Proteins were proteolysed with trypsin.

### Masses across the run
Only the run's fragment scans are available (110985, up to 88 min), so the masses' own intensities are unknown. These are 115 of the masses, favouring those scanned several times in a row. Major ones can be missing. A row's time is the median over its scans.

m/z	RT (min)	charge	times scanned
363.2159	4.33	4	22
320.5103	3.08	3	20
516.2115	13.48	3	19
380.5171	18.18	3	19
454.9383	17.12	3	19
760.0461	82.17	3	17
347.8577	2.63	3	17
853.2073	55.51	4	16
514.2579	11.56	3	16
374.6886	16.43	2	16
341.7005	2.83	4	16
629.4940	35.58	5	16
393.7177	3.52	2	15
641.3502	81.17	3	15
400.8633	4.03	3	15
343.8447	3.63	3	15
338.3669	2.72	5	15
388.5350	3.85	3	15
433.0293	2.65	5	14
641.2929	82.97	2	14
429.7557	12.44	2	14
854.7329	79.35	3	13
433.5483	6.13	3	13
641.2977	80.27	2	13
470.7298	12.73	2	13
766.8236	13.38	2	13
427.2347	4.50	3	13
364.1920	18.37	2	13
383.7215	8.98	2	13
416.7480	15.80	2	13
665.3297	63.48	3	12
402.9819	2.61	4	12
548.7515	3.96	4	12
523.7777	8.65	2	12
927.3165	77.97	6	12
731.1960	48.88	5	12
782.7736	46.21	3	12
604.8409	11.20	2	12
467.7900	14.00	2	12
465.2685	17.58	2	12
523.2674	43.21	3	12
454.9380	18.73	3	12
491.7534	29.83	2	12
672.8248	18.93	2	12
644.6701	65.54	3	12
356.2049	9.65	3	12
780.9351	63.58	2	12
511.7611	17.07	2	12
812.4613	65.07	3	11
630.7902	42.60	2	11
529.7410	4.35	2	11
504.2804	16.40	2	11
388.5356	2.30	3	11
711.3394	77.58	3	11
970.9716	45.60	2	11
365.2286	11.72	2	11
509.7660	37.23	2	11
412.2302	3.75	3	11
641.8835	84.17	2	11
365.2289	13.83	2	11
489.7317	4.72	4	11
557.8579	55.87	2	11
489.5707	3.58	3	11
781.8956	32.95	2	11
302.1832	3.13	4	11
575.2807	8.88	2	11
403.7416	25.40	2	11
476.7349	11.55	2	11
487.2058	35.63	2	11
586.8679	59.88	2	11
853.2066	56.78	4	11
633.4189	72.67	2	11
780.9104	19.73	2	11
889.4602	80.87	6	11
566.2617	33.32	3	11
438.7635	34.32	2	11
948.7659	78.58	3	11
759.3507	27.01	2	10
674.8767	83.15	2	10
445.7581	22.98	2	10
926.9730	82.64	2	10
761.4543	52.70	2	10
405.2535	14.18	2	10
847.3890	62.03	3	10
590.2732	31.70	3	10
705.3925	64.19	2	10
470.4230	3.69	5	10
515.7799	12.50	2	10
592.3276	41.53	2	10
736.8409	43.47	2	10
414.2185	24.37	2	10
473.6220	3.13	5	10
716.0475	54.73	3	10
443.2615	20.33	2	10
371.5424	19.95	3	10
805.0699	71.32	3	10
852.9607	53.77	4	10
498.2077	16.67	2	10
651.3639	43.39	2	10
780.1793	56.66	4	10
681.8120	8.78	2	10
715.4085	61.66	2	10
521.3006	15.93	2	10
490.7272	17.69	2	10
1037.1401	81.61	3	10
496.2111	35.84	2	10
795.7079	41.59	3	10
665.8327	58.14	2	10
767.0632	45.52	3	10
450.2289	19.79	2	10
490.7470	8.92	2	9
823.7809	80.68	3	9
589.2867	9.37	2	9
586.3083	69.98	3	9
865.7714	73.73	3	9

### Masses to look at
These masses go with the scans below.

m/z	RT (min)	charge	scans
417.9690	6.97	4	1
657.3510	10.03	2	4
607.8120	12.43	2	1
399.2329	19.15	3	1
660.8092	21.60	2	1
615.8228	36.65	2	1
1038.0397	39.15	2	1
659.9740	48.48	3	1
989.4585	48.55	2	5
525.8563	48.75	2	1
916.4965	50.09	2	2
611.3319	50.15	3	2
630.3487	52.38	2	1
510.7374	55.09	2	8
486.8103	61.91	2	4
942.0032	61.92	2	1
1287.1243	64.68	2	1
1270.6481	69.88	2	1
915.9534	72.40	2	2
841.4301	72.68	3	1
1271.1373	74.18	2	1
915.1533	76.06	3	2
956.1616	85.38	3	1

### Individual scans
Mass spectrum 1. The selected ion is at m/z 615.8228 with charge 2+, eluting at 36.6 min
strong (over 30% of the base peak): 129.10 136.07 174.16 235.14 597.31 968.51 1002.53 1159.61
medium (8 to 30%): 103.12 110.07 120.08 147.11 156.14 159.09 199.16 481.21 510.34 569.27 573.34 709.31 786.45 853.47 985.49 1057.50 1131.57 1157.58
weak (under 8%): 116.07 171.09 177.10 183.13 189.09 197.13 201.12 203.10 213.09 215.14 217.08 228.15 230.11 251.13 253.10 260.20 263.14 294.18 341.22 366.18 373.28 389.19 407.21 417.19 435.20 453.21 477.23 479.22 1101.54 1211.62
Top hit: VYDDLDHLLK
Est. probability: 99%
Ion assignments: [(110.07, "imm. H"), (129.10, "y1-18"), (136.07, "imm. Y"), (147.11, "y1"), (235.14, "a2"), (260.20, "y2"), (263.14, "b2"), (366.18, "internal-LDH"), (373.28, "y3"), (477.23, "b8-18^2+"), (510.34, "y4"), (853.47, "y7"), (968.51, "y8"), (1131.57, "y9")]

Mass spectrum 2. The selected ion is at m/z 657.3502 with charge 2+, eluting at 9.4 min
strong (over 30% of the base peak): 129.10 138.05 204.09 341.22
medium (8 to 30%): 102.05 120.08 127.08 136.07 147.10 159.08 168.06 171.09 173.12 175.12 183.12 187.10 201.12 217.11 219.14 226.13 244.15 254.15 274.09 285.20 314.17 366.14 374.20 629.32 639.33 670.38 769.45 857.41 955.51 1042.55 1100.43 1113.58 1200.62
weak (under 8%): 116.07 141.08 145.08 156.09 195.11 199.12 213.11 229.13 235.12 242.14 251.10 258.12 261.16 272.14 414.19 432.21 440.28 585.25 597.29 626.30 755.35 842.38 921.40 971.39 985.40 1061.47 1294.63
Top hit: ISASGEVETVPPK
Est. probability: 99%
Ion assignments: [(102.05, "imm. E"), (201.12, "b2"), (254.15, "b3-18"), (341.22, "y3"), (440.28, "y4"), (670.38, "y6"), (755.35, "b8-18"), (769.45, "y7"), (955.51, "y9"), (1042.55, "y10"), (1113.58, "y11"), (1200.62, "y12")]

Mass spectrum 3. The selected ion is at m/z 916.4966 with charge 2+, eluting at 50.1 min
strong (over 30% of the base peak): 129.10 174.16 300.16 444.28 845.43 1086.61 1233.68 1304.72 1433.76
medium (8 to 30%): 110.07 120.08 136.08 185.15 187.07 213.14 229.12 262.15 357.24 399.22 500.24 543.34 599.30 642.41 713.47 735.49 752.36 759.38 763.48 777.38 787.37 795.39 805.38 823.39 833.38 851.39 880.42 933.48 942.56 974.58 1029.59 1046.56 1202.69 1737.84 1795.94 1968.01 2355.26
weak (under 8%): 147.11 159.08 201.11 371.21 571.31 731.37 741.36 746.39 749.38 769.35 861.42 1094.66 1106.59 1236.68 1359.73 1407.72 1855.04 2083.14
Top hit: GELVEAFGSGTAAVVSPIK
Est. probability: 99%
Ion assignments: [(120.08, "imm. F"), (129.10, "y1-18"), (147.11, "y1"), (187.07, "b2"), (229.12, "internal-VE"), (300.16, "b3"), (399.22, "b4"), (444.28, "y4"), (571.31, "a6"), (599.30, "b6"), (642.41, "y6"), (942.56, "y10"), (1029.59, "y11"), (1086.61, "y12"), (1233.68, "y13"), (1304.72, "y14"), (1433.76, "y15")]

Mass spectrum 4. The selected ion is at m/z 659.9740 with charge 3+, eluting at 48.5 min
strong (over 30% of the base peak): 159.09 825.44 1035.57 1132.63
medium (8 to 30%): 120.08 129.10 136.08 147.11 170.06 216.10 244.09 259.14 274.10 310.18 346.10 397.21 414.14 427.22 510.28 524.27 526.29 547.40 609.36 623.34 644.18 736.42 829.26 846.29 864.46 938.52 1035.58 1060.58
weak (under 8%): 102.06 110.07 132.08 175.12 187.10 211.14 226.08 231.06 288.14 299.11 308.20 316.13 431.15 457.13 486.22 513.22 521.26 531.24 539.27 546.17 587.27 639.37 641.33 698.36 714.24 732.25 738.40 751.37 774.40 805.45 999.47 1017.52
Top hit: WEDDDANPPLSEVISYK
Est. probability: 99%
Ion assignments: [(102.06, "imm. E"), (136.08, "imm. Y"), (147.11, "y1"), (159.09, "imm. W"), (211.14, "internal-PL"), (231.06, "internal-DD"), (308.20, "internal-PPL"), (310.18, "y2"), (316.13, "b2"), (397.21, "y3"), (427.22, "internal-PLSE"), (431.15, "b3"), (524.27, "internal-PPLSE"), (526.29, "internal-PLSEV"), (546.17, "b4"), (609.36, "y5"), (623.34, "internal-PPLSEV"), (639.37, "internal-PLSEVI"), (714.24, "b6-18"), (732.25, "b6"), (738.40, "y6"), (825.44, "y7"), (829.26, "b7-17"), (846.29, "b7"), (938.52, "y8"), (1035.57, "y9"), (1132.63, "y10")]

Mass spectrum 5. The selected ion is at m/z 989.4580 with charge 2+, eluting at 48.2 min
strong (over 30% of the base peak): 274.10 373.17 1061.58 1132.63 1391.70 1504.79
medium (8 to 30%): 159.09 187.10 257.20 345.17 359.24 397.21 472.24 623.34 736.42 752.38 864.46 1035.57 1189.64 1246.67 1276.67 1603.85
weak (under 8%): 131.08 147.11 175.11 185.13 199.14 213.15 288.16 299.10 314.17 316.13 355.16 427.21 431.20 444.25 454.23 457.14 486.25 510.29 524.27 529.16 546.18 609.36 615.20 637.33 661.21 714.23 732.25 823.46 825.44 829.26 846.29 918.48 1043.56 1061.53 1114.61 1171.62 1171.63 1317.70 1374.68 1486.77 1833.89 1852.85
Same neutral mass as scan 4, at another charge and at about the same time. The peaks in common include that scan's b6, b7, y1, y3, y5, y7, y9 and y10.
Top hit: WEDDDANPPLSEVISYK
Est. probability: 99%
Ion assignments: [(147.11, "y1"), (316.13, "b2"), (397.21, "y3"), (524.27, "internal-PPLSE"), (546.18, "b4"), (609.36, "y5"), (623.34, "internal-PPLSEV"), (661.21, "b5"), (714.23, "b6-18"), (732.25, "b6"), (825.44, "y7"), (829.26, "b7-17"), (846.29, "b7"), (1035.57, "y9"), (1114.61, "y10-18"), (1132.63, "y10"), (1246.67, "y11"), (1317.70, "y12")]

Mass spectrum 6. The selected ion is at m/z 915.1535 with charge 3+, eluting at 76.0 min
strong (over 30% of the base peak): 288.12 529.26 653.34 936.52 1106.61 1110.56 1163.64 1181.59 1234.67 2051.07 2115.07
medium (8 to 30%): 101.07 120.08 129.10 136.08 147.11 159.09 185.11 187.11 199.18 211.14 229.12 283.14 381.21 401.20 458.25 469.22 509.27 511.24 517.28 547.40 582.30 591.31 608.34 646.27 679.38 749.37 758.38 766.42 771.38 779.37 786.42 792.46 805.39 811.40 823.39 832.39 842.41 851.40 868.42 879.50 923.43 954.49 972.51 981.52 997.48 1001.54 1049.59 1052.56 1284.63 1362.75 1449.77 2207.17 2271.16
Top hit: TADLQPGQWIAISGAAGGLGSLAVQYAK
Est. probability: 99%
Ion assignments: [(101.07, "imm. Q"), (136.08, "imm. Y"), (147.11, "y1"), (229.12, "internal-DL"), (283.14, "internal-QPG"), (288.12, "b3"), (381.21, "y3"), (401.20, "b4"), (469.22, "internal-PGQW"), (509.27, "y4"), (511.24, "b5-18"), (529.26, "b5"), (582.30, "internal-PGQWI"), (591.31, "y5-17"), (608.34, "y5"), (653.34, "internal-PGQWIA"), (679.38, "y6"), (792.46, "y7"), (811.40, "b8"), (879.50, "y8"), (936.52, "y9"), (997.48, "b9"), (1049.59, "y10"), (1106.61, "y11"), (1110.56, "b10"), (1163.64, "y12"), (1181.59, "b11"), (1234.67, "y13"), (1362.75, "y15"), (1449.77, "y16")]

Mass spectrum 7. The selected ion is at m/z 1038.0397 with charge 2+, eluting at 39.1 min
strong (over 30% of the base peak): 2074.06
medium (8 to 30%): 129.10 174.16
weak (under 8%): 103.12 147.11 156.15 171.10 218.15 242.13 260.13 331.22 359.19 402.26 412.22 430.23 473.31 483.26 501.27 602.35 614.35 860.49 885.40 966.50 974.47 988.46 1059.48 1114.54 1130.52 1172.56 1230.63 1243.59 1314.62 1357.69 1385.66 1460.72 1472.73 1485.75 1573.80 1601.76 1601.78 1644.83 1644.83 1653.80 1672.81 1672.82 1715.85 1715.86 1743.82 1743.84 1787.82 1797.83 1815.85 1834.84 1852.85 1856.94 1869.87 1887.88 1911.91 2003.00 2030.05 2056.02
Top hit: TSAVAALTEVREEDEAALAK selected as M+1
Est. probability: 99%
Ion assignments: [(129.10, "y1-18"), (147.11, "y1"), (218.15, "y2"), (260.13, "b3"), (359.19, "b4"), (412.22, "b5-18"), (430.23, "b5"), (473.31, "y5"), (483.26, "b6-18"), (501.27, "b6"), (602.35, "y6"), (614.35, "b7"), (1114.54, "y10-17"), (1230.63, "y11"), (1357.69, "b13"), (1460.72, "y13"), (1472.73, "b14"), (1573.80, "y14"), (1601.76, "b15"), (1644.83, "y15"), (1672.81, "b16"), (1715.85, "a17"), (1715.86, "y16"), (1743.84, "b17"), (1856.94, "b18"), (2074.06, "parent")]

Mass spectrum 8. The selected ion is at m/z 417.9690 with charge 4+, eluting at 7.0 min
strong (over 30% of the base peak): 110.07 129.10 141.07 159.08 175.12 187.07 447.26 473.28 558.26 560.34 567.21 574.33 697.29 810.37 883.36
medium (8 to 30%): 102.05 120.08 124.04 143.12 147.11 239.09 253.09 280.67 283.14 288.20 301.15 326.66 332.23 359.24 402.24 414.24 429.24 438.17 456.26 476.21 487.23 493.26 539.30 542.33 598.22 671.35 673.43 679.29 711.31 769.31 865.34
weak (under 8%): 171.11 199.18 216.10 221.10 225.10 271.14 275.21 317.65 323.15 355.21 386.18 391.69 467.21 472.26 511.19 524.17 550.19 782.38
Top hit: GEVSHDGSNLIIN(+0.98)GKK
Est. probability: 99%
Ion assignments: [(102.05, "imm. E"), (110.07, "imm. H"), (147.11, "y1"), (159.08, "a2"), (187.07, "b2"), (275.21, "y2"), (280.67, "y5^2+"), (301.15, "internal-N(+0.98)GK"), (332.23, "y3"), (414.24, "internal-IN(+0.98)GK"), (429.24, "y4-18"), (447.26, "y4"), (560.34, "y5"), (673.43, "y6"), (769.31, "b8"), (865.34, "b9-18"), (883.36, "b9")]

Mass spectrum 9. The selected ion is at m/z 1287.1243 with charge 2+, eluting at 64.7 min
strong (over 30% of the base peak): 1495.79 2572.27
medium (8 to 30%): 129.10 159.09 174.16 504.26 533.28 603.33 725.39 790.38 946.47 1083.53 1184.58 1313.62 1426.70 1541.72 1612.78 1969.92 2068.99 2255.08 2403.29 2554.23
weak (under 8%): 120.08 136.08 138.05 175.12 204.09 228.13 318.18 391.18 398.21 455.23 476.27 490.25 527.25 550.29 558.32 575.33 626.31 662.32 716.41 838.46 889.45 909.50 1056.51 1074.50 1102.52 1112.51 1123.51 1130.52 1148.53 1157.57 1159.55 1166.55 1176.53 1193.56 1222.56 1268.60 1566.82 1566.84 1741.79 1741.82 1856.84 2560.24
Top hit: LGFWVIDEADLETHGVQEPFNR selected as M+1
Est. probability: 99%
Ion assignments: [(120.08, "imm. F"), (159.09, "imm. W"), (175.12, "y1"), (318.18, "b3"), (391.18, "internal-GFW"), (476.27, "a4"), (490.25, "internal-GFWV"), (504.26, "b4"), (533.28, "y4"), (575.33, "a5"), (603.33, "b5"), (662.32, "y5"), (716.41, "b6"), (790.38, "y6"), (889.45, "y7"), (946.47, "y8"), (1083.53, "y9"), (1166.55, "y10-18"), (1184.58, "y10"), (1313.62, "y11"), (1426.70, "y12"), (1541.72, "y13"), (1612.78, "y14"), (1741.82, "y15"), (1856.84, "y16"), (1969.92, "y17"), (2068.99, "y18"), (2255.08, "y19")]

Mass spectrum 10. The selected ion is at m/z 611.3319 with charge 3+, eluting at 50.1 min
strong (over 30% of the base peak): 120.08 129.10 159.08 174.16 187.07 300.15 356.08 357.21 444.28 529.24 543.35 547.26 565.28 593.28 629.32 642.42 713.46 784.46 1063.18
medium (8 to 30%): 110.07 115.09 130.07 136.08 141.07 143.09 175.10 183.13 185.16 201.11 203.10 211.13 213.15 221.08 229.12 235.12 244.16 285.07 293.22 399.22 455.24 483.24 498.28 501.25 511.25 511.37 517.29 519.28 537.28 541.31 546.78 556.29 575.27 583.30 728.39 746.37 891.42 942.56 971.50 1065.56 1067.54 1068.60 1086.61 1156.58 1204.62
The same neutral mass as scan 3, in a different charge state and at about the same time. The peaks in common include that scan's b2, b3, b4, y4, y6, y10 and y12.
Top hit: GELVEAFGSGTAAVVSPIK
Est. probability: 99%
Ion assignments: [(120.08, "imm. F"), (129.10, "y1-18"), (187.07, "b2"), (300.15, "b3"), (399.22, "b4"), (444.28, "y4"), (543.35, "y5"), (642.42, "y6"), (713.46, "y7"), (746.37, "b7"), (942.56, "y10"), (1068.60, "y12-18"), (1086.61, "y12")]

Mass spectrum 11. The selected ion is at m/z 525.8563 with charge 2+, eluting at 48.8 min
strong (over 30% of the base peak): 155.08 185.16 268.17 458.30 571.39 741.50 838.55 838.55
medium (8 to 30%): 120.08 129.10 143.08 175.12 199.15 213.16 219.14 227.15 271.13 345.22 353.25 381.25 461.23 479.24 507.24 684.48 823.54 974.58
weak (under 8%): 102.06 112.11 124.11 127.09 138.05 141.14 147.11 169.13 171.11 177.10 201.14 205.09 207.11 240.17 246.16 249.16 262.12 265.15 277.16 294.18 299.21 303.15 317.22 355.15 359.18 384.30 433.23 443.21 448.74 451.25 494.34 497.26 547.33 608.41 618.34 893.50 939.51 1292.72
Top hit: LVPGLILVAR
Est. probability: 50%
Runners-up: LVPGLIIVAR (prob. 50%)
Mass alone cannot separate the I and L versions.
Ion assignments for the leading candidate: [(127.09, "internal-PG-28"), (155.08, "internal-PG"), (171.11, "internal-GL"), (175.12, "y1"), (185.16, "a2"), (213.16, "b2"), (246.16, "y2"), (268.17, "internal-PGL"), (345.22, "y3"), (381.25, "internal-PGLI"), (458.30, "y4"), (571.39, "y5"), (684.48, "y6"), (741.50, "y7"), (838.55, "y8")]

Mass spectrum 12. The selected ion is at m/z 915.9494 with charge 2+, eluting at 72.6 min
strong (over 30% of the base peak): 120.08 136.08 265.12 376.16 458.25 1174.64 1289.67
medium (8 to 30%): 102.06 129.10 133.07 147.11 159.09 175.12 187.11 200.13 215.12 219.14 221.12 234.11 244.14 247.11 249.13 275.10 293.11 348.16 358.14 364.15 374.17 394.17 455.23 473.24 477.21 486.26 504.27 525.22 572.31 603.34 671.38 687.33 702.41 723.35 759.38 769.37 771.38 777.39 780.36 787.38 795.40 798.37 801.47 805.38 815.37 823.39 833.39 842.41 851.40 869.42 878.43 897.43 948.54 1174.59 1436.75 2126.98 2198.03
Top hit: no confident match

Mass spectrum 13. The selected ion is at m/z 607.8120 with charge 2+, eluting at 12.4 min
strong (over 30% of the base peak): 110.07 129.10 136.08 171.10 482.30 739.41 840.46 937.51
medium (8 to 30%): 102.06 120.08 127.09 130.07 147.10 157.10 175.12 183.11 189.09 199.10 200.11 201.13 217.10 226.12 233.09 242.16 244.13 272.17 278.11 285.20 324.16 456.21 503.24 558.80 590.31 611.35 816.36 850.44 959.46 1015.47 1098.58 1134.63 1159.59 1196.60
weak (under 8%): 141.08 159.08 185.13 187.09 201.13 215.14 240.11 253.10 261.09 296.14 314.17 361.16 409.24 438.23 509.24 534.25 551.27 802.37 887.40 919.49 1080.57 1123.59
Top hit: YNPTGAEPIPR
Est. probability: 99%
Ion assignments: [(102.06, "imm. E"), (136.08, "imm. Y"), (261.09, "b2-17"), (278.11, "b2"), (482.30, "y4"), (611.35, "y5"), (739.41, "y7"), (840.46, "y8"), (937.51, "y9")]

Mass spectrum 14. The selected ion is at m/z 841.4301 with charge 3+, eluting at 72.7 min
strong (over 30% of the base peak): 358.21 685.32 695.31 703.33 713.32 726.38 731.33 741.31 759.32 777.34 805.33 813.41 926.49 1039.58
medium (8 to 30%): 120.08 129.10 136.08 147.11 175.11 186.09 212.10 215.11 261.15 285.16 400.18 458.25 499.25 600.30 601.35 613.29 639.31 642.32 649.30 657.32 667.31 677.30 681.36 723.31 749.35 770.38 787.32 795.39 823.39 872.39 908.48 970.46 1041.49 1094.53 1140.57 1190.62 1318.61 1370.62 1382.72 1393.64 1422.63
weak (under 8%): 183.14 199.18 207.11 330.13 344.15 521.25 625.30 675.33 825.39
Top hit: ANVDVTNQQAVDDLLLSLD(-18.01)GTPNK
Est. probability: 50%
Runners-up: ANVDVTNQQAVDDLLLSLDGT(-18.01)PNK (prob. 40%)
Localization is not certain.
Ion assignments for the leading candidate: [(129.10, "y1-18"), (147.11, "y1"), (285.16, "b3"), (330.13, "internal-VDD"), (344.15, "internal-DDL"), (358.21, "y3"), (400.18, "b4"), (499.25, "b5"), (600.30, "b6"), (613.29, "y6"), (726.38, "y7"), (795.39, "y8-18"), (813.41, "y8"), (908.48, "y9-18"), (926.49, "y9"), (970.46, "b9"), (1039.58, "y10"), (1041.49, "b10"), (1140.57, "b11"), (1370.62, "b13"), (1382.72, "y13")]

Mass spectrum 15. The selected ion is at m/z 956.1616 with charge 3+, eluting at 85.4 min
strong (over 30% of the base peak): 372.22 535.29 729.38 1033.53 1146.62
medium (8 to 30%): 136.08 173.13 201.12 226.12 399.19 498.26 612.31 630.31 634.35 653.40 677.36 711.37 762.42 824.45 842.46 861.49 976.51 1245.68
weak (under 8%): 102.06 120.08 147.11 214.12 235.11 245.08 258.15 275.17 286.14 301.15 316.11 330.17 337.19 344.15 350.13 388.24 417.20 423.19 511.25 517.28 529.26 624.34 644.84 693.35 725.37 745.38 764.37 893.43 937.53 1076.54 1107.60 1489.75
Top hit: TVESVNVIISTYADEVLGDVQVYPQK
Est. probability: 99%
Ion assignments: [(102.06, "imm. E"), (136.08, "imm. Y"), (147.11, "y1"), (173.13, "a2"), (201.12, "b2"), (214.12, "internal-VN"), (226.12, "internal-PQ"), (235.11, "internal-YA"), (245.08, "internal-DE"), (258.15, "y2-17"), (275.17, "y2"), (286.14, "internal-LGD"), (301.15, "internal-SVN"), (316.11, "internal-ADE"), (330.17, "b3"), (344.15, "internal-DEV"), (350.13, "internal-YAD"), (372.22, "y3"), (399.19, "b4-18"), (417.20, "b4"), (423.19, "internal-STYA"), (498.26, "b5-18"), (517.28, "y9^2+"), (535.29, "y4"), (630.31, "b6"), (634.35, "y5"), (711.37, "b7-18"), (729.38, "b7"), (745.38, "y13^2+"), (762.42, "y6"), (824.45, "b8-18"), (842.46, "b8"), (861.49, "y7"), (937.53, "b9-18"), (976.51, "y8"), (1033.53, "y9"), (1146.62, "y10"), (1245.68, "y11"), (1489.75, "y13")]

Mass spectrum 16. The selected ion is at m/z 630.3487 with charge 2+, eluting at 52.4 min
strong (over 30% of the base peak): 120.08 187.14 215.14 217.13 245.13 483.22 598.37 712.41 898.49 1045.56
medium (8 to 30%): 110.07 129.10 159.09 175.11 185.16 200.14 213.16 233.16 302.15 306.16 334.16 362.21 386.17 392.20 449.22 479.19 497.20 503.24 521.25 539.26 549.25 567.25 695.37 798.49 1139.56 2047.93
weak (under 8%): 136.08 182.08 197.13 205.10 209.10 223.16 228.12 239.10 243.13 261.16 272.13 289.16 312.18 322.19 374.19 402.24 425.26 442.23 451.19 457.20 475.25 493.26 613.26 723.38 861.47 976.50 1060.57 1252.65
Top hit: TLFWNPVINR
Est. probability: 99%
Ion assignments: [(120.08, "imm. F"), (159.09, "imm. W"), (185.16, "internal-VI-28"), (187.14, "a2"), (197.13, "b2-18"), (213.16, "internal-VI"), (215.14, "b2"), (233.16, "internal-LF-28"), (261.16, "internal-LF"), (289.16, "y2"), (306.16, "internal-FW-28"), (334.16, "internal-FW"), (362.21, "b3"), (402.24, "y3"), (598.37, "y5"), (712.41, "y6"), (898.49, "y7"), (1045.56, "y8")]

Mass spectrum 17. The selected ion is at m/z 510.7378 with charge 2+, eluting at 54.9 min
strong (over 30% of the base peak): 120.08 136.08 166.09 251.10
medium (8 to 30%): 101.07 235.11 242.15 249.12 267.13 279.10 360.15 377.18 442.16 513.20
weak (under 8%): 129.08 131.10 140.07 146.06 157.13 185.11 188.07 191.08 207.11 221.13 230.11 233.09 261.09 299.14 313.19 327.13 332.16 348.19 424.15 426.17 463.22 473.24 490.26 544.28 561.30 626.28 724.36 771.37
Top hit: DYYALQTF
Est. probability: 99%
Ion assignments: [(101.07, "imm. Q"), (120.08, "imm. F"), (136.08, "imm. Y"), (166.09, "y1"), (207.11, "internal-YA-28"), (230.11, "internal-QT"), (235.11, "internal-YA"), (242.15, "internal-LQ"), (249.12, "y2-18"), (251.10, "a2"), (261.09, "b2-18"), (267.13, "y2"), (279.10, "b2"), (299.14, "internal-YY-28"), (313.19, "internal-ALQ"), (327.13, "internal-YY"), (348.19, "internal-YAL"), (377.18, "y3-18"), (424.15, "b3-18"), (442.16, "b3"), (513.20, "b4"), (561.30, "y5-18"), (626.28, "b5"), (724.36, "y6-18")]

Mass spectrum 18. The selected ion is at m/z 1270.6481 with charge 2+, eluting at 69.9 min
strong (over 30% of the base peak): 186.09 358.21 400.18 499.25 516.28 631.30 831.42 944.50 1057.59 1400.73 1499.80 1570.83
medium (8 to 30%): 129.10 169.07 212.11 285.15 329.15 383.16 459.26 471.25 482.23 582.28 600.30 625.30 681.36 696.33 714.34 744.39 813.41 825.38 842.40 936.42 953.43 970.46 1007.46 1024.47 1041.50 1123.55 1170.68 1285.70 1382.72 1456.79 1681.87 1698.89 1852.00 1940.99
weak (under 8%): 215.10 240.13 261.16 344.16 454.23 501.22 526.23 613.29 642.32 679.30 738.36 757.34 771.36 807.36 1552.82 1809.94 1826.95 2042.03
Top hit: ANVDVTNQQAVDDLLLSLDGTPNK
Est. probability: 99%
Ion assignments: [(129.10, "y1-18"), (186.09, "b2"), (212.11, "internal-PN"), (215.10, "internal-VD"), (261.16, "y2"), (285.15, "b3"), (329.15, "internal-NVD"), (344.16, "internal-TNQ"), (358.21, "y3"), (383.16, "b4-17"), (400.18, "b4"), (459.26, "y4"), (471.25, "a5"), (482.23, "b5-17"), (499.25, "b5"), (516.28, "y5"), (582.28, "b6-18"), (600.30, "b6"), (613.29, "y6-18"), (631.30, "y6"), (696.33, "b7-18"), (714.34, "b7"), (744.39, "y7"), (813.41, "y8-18"), (825.38, "b8-17"), (831.42, "y8"), (842.40, "b8"), (944.50, "y9"), (953.43, "b9-17"), (970.46, "b9"), (1024.47, "b10-17"), (1041.50, "b10"), (1057.59, "y10"), (1170.68, "y11"), (1285.70, "y12"), (1382.72, "y13-18"), (1400.73, "y13"), (1499.80, "y14"), (1552.82, "y15-18"), (1570.83, "y15"), (1681.87, "y16-17"), (1698.89, "y16"), (1826.95, "y17"), (1940.99, "y18"), (2042.03, "y19")]

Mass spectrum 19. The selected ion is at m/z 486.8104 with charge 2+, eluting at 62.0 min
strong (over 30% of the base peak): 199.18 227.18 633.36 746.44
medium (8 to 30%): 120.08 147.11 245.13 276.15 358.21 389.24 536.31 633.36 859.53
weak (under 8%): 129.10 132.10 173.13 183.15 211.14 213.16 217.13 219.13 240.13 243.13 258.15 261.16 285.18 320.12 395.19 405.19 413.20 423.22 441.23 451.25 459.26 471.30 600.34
Top hit: LLLPFLEK
Est. probability: 99%
Ion assignments: [(120.08, "imm. F"), (129.10, "y1-18"), (147.11, "y1"), (183.15, "internal-LP-28"), (199.18, "a2"), (211.14, "internal-LP"), (217.13, "internal-PF-28"), (227.18, "b2"), (243.13, "internal-LE"), (245.13, "internal-PF"), (258.15, "y2-18"), (261.16, "internal-FL"), (276.15, "y2"), (358.21, "internal-LPF"), (389.24, "y3"), (471.30, "internal-LLPF"), (536.31, "y4"), (633.36, "y5"), (746.44, "y6"), (859.53, "y7")]

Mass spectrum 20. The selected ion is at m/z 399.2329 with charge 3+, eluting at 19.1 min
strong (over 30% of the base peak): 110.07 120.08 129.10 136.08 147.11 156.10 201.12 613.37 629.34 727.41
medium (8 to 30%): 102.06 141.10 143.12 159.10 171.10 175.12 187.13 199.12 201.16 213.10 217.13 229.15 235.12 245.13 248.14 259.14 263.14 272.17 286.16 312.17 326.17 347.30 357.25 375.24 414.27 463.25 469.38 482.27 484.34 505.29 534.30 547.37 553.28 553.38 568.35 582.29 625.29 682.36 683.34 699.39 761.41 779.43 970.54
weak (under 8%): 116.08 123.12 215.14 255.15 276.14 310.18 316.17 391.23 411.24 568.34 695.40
Top hit: KPDLLPHFTK
Est. probability: 50%
Runners-up: something unlisted (prob. 50%)
Ion assignments: [(110.07, "imm. H"), (120.08, "imm. F"), (129.10, "y1-18"), (534.30, "y9^2+"), (629.34, "y5"), (970.54, "y8")]

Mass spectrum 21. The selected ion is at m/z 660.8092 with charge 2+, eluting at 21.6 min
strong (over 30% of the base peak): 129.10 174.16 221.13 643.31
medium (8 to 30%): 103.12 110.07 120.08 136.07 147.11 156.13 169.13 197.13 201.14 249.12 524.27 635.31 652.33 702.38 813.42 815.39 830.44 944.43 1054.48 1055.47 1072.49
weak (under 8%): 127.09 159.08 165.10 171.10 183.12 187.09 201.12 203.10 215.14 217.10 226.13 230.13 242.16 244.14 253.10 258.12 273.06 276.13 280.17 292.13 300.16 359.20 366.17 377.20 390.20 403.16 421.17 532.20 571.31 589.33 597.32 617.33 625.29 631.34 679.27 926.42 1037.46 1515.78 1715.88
Top hit: TFQEYQFETK
Est. probability: 99%
Ion assignments: [(120.08, "imm. F"), (129.10, "y1-18"), (136.07, "imm. Y"), (221.13, "a2"), (359.20, "y3-18"), (377.20, "y3"), (403.16, "internal-QEY-18"), (421.17, "internal-QEY"), (524.27, "y4"), (635.31, "y5-17"), (652.33, "y5"), (815.39, "y6"), (1054.48, "y8-18"), (1055.47, "y8-17"), (1072.49, "y8")]

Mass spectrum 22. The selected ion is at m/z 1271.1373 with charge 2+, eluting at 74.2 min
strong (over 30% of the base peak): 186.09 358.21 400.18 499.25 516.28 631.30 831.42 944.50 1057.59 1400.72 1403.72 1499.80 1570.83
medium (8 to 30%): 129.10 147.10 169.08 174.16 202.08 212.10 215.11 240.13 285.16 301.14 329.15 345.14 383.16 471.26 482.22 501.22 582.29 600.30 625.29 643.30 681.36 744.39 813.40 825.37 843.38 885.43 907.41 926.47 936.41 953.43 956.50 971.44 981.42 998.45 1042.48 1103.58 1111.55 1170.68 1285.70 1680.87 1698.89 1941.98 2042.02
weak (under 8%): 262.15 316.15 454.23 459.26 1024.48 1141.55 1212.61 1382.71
Compared with scan 18, this peptide measures about 0.98 Da heavier. The peaks in common include that scan's y9, y10, y11, y12, y13, y14, y15 and y16. Shifted by that mass: that scan's b8 to 843.38, b9 to 971.44, b10 to 1042.48, y18 to 1941.98.
Top hit: ANVDVTN(+0.98)QQAVDDLLLSLDGTPNK
Est. probability: 70%
Runners-up: ANVDVTNQ(+0.98)QAVDDLLLSLDGTPNK (prob. 30%)
Localization is not certain.
Ion assignments for the leading candidate: [(129.10, "y1-18"), (212.10, "internal-PN"), (285.16, "b3"), (316.15, "internal-DVT"), (329.15, "internal-NVD"), (345.14, "internal-TN(+0.98)Q"), (358.21, "y3"), (383.16, "b4-17"), (400.18, "b4"), (459.26, "y4"), (471.26, "a5"), (482.22, "b5-17"), (499.25, "b5"), (516.28, "y5"), (582.29, "b6-18"), (600.30, "b6"), (631.30, "y6"), (744.39, "y7"), (813.40, "y8-18"), (825.37, "b8-18"), (831.42, "y8"), (843.38, "b8"), (944.50, "y9"), (953.43, "b9-18"), (971.44, "b9"), (1024.48, "b10-18"), (1042.48, "b10"), (1057.59, "y10"), (1141.55, "b11"), (1170.68, "y11"), (1285.70, "y12"), (1382.71, "y13-18"), (1400.72, "y13"), (1499.80, "y14"), (1570.83, "y15"), (1680.87, "y16-18"), (1698.89, "y16"), (1941.98, "y18")]

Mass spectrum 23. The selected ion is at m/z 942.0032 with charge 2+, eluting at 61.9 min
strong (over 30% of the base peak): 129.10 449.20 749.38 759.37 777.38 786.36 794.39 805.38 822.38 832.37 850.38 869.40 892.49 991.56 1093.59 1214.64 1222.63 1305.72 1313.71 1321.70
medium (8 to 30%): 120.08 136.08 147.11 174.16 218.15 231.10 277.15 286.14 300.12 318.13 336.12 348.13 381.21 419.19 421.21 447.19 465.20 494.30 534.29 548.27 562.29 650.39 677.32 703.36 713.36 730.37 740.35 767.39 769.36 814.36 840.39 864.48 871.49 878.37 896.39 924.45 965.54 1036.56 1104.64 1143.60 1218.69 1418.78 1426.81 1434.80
Top hit: TESFISNLVNQGVIYAK
Est. probability: 99%
Ion assignments: [(120.08, "imm. F"), (129.10, "y1-18"), (136.08, "imm. Y"), (147.11, "y1"), (218.15, "y2"), (231.10, "b2"), (300.12, "b3-18"), (318.13, "b3"), (381.21, "y3"), (447.19, "b4-18"), (465.20, "b4"), (494.30, "y4"), (650.39, "y6"), (892.49, "y8"), (991.56, "y9"), (1104.64, "y10"), (1218.69, "y11"), (1305.72, "y12"), (1418.78, "y13")]

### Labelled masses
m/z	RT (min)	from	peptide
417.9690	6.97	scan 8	GEVSHDGSNLIIN(+0.98)GKK
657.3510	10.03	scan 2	ISASGEVETVPPK
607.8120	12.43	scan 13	YNPTGAEPIPR
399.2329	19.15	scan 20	KPDLLPHFTK (uncertain)
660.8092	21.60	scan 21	TFQEYQFETK
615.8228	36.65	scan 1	VYDDLDHLLK
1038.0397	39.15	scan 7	TSAVAALTEVREEDEAALAK selected as M+1
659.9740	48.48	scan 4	WEDDDANPPLSEVISYK
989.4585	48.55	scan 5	WEDDDANPPLSEVISYK
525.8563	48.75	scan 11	LVPGLILVAR (I or L uncertain)
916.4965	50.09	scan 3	GELVEAFGSGTAAVVSPIK
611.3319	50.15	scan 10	GELVEAFGSGTAAVVSPIK
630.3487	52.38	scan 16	TLFWNPVINR
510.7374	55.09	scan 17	DYYALQTF
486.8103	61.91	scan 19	LLLPFLEK
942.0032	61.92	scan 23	TESFISNLVNQGVIYAK
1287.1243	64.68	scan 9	LGFWVIDEADLETHGVQEPFNR selected as M+1
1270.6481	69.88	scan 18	ANVDVTNQQAVDDLLLSLDGTPNK
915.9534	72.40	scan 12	unknown
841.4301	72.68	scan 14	ANVDVTNQQAVDDLLLSLD(-18.01)GTPNK (site uncertain)
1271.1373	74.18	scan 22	ANVDVTN(+0.98)QQAVDDLLLSLDGTPNK (site uncertain)
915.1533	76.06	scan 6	TADLQPGQWIAISGAAGGLGSLAVQYAK
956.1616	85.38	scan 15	TVESVNVIISTYADEVLGDVQVYPQK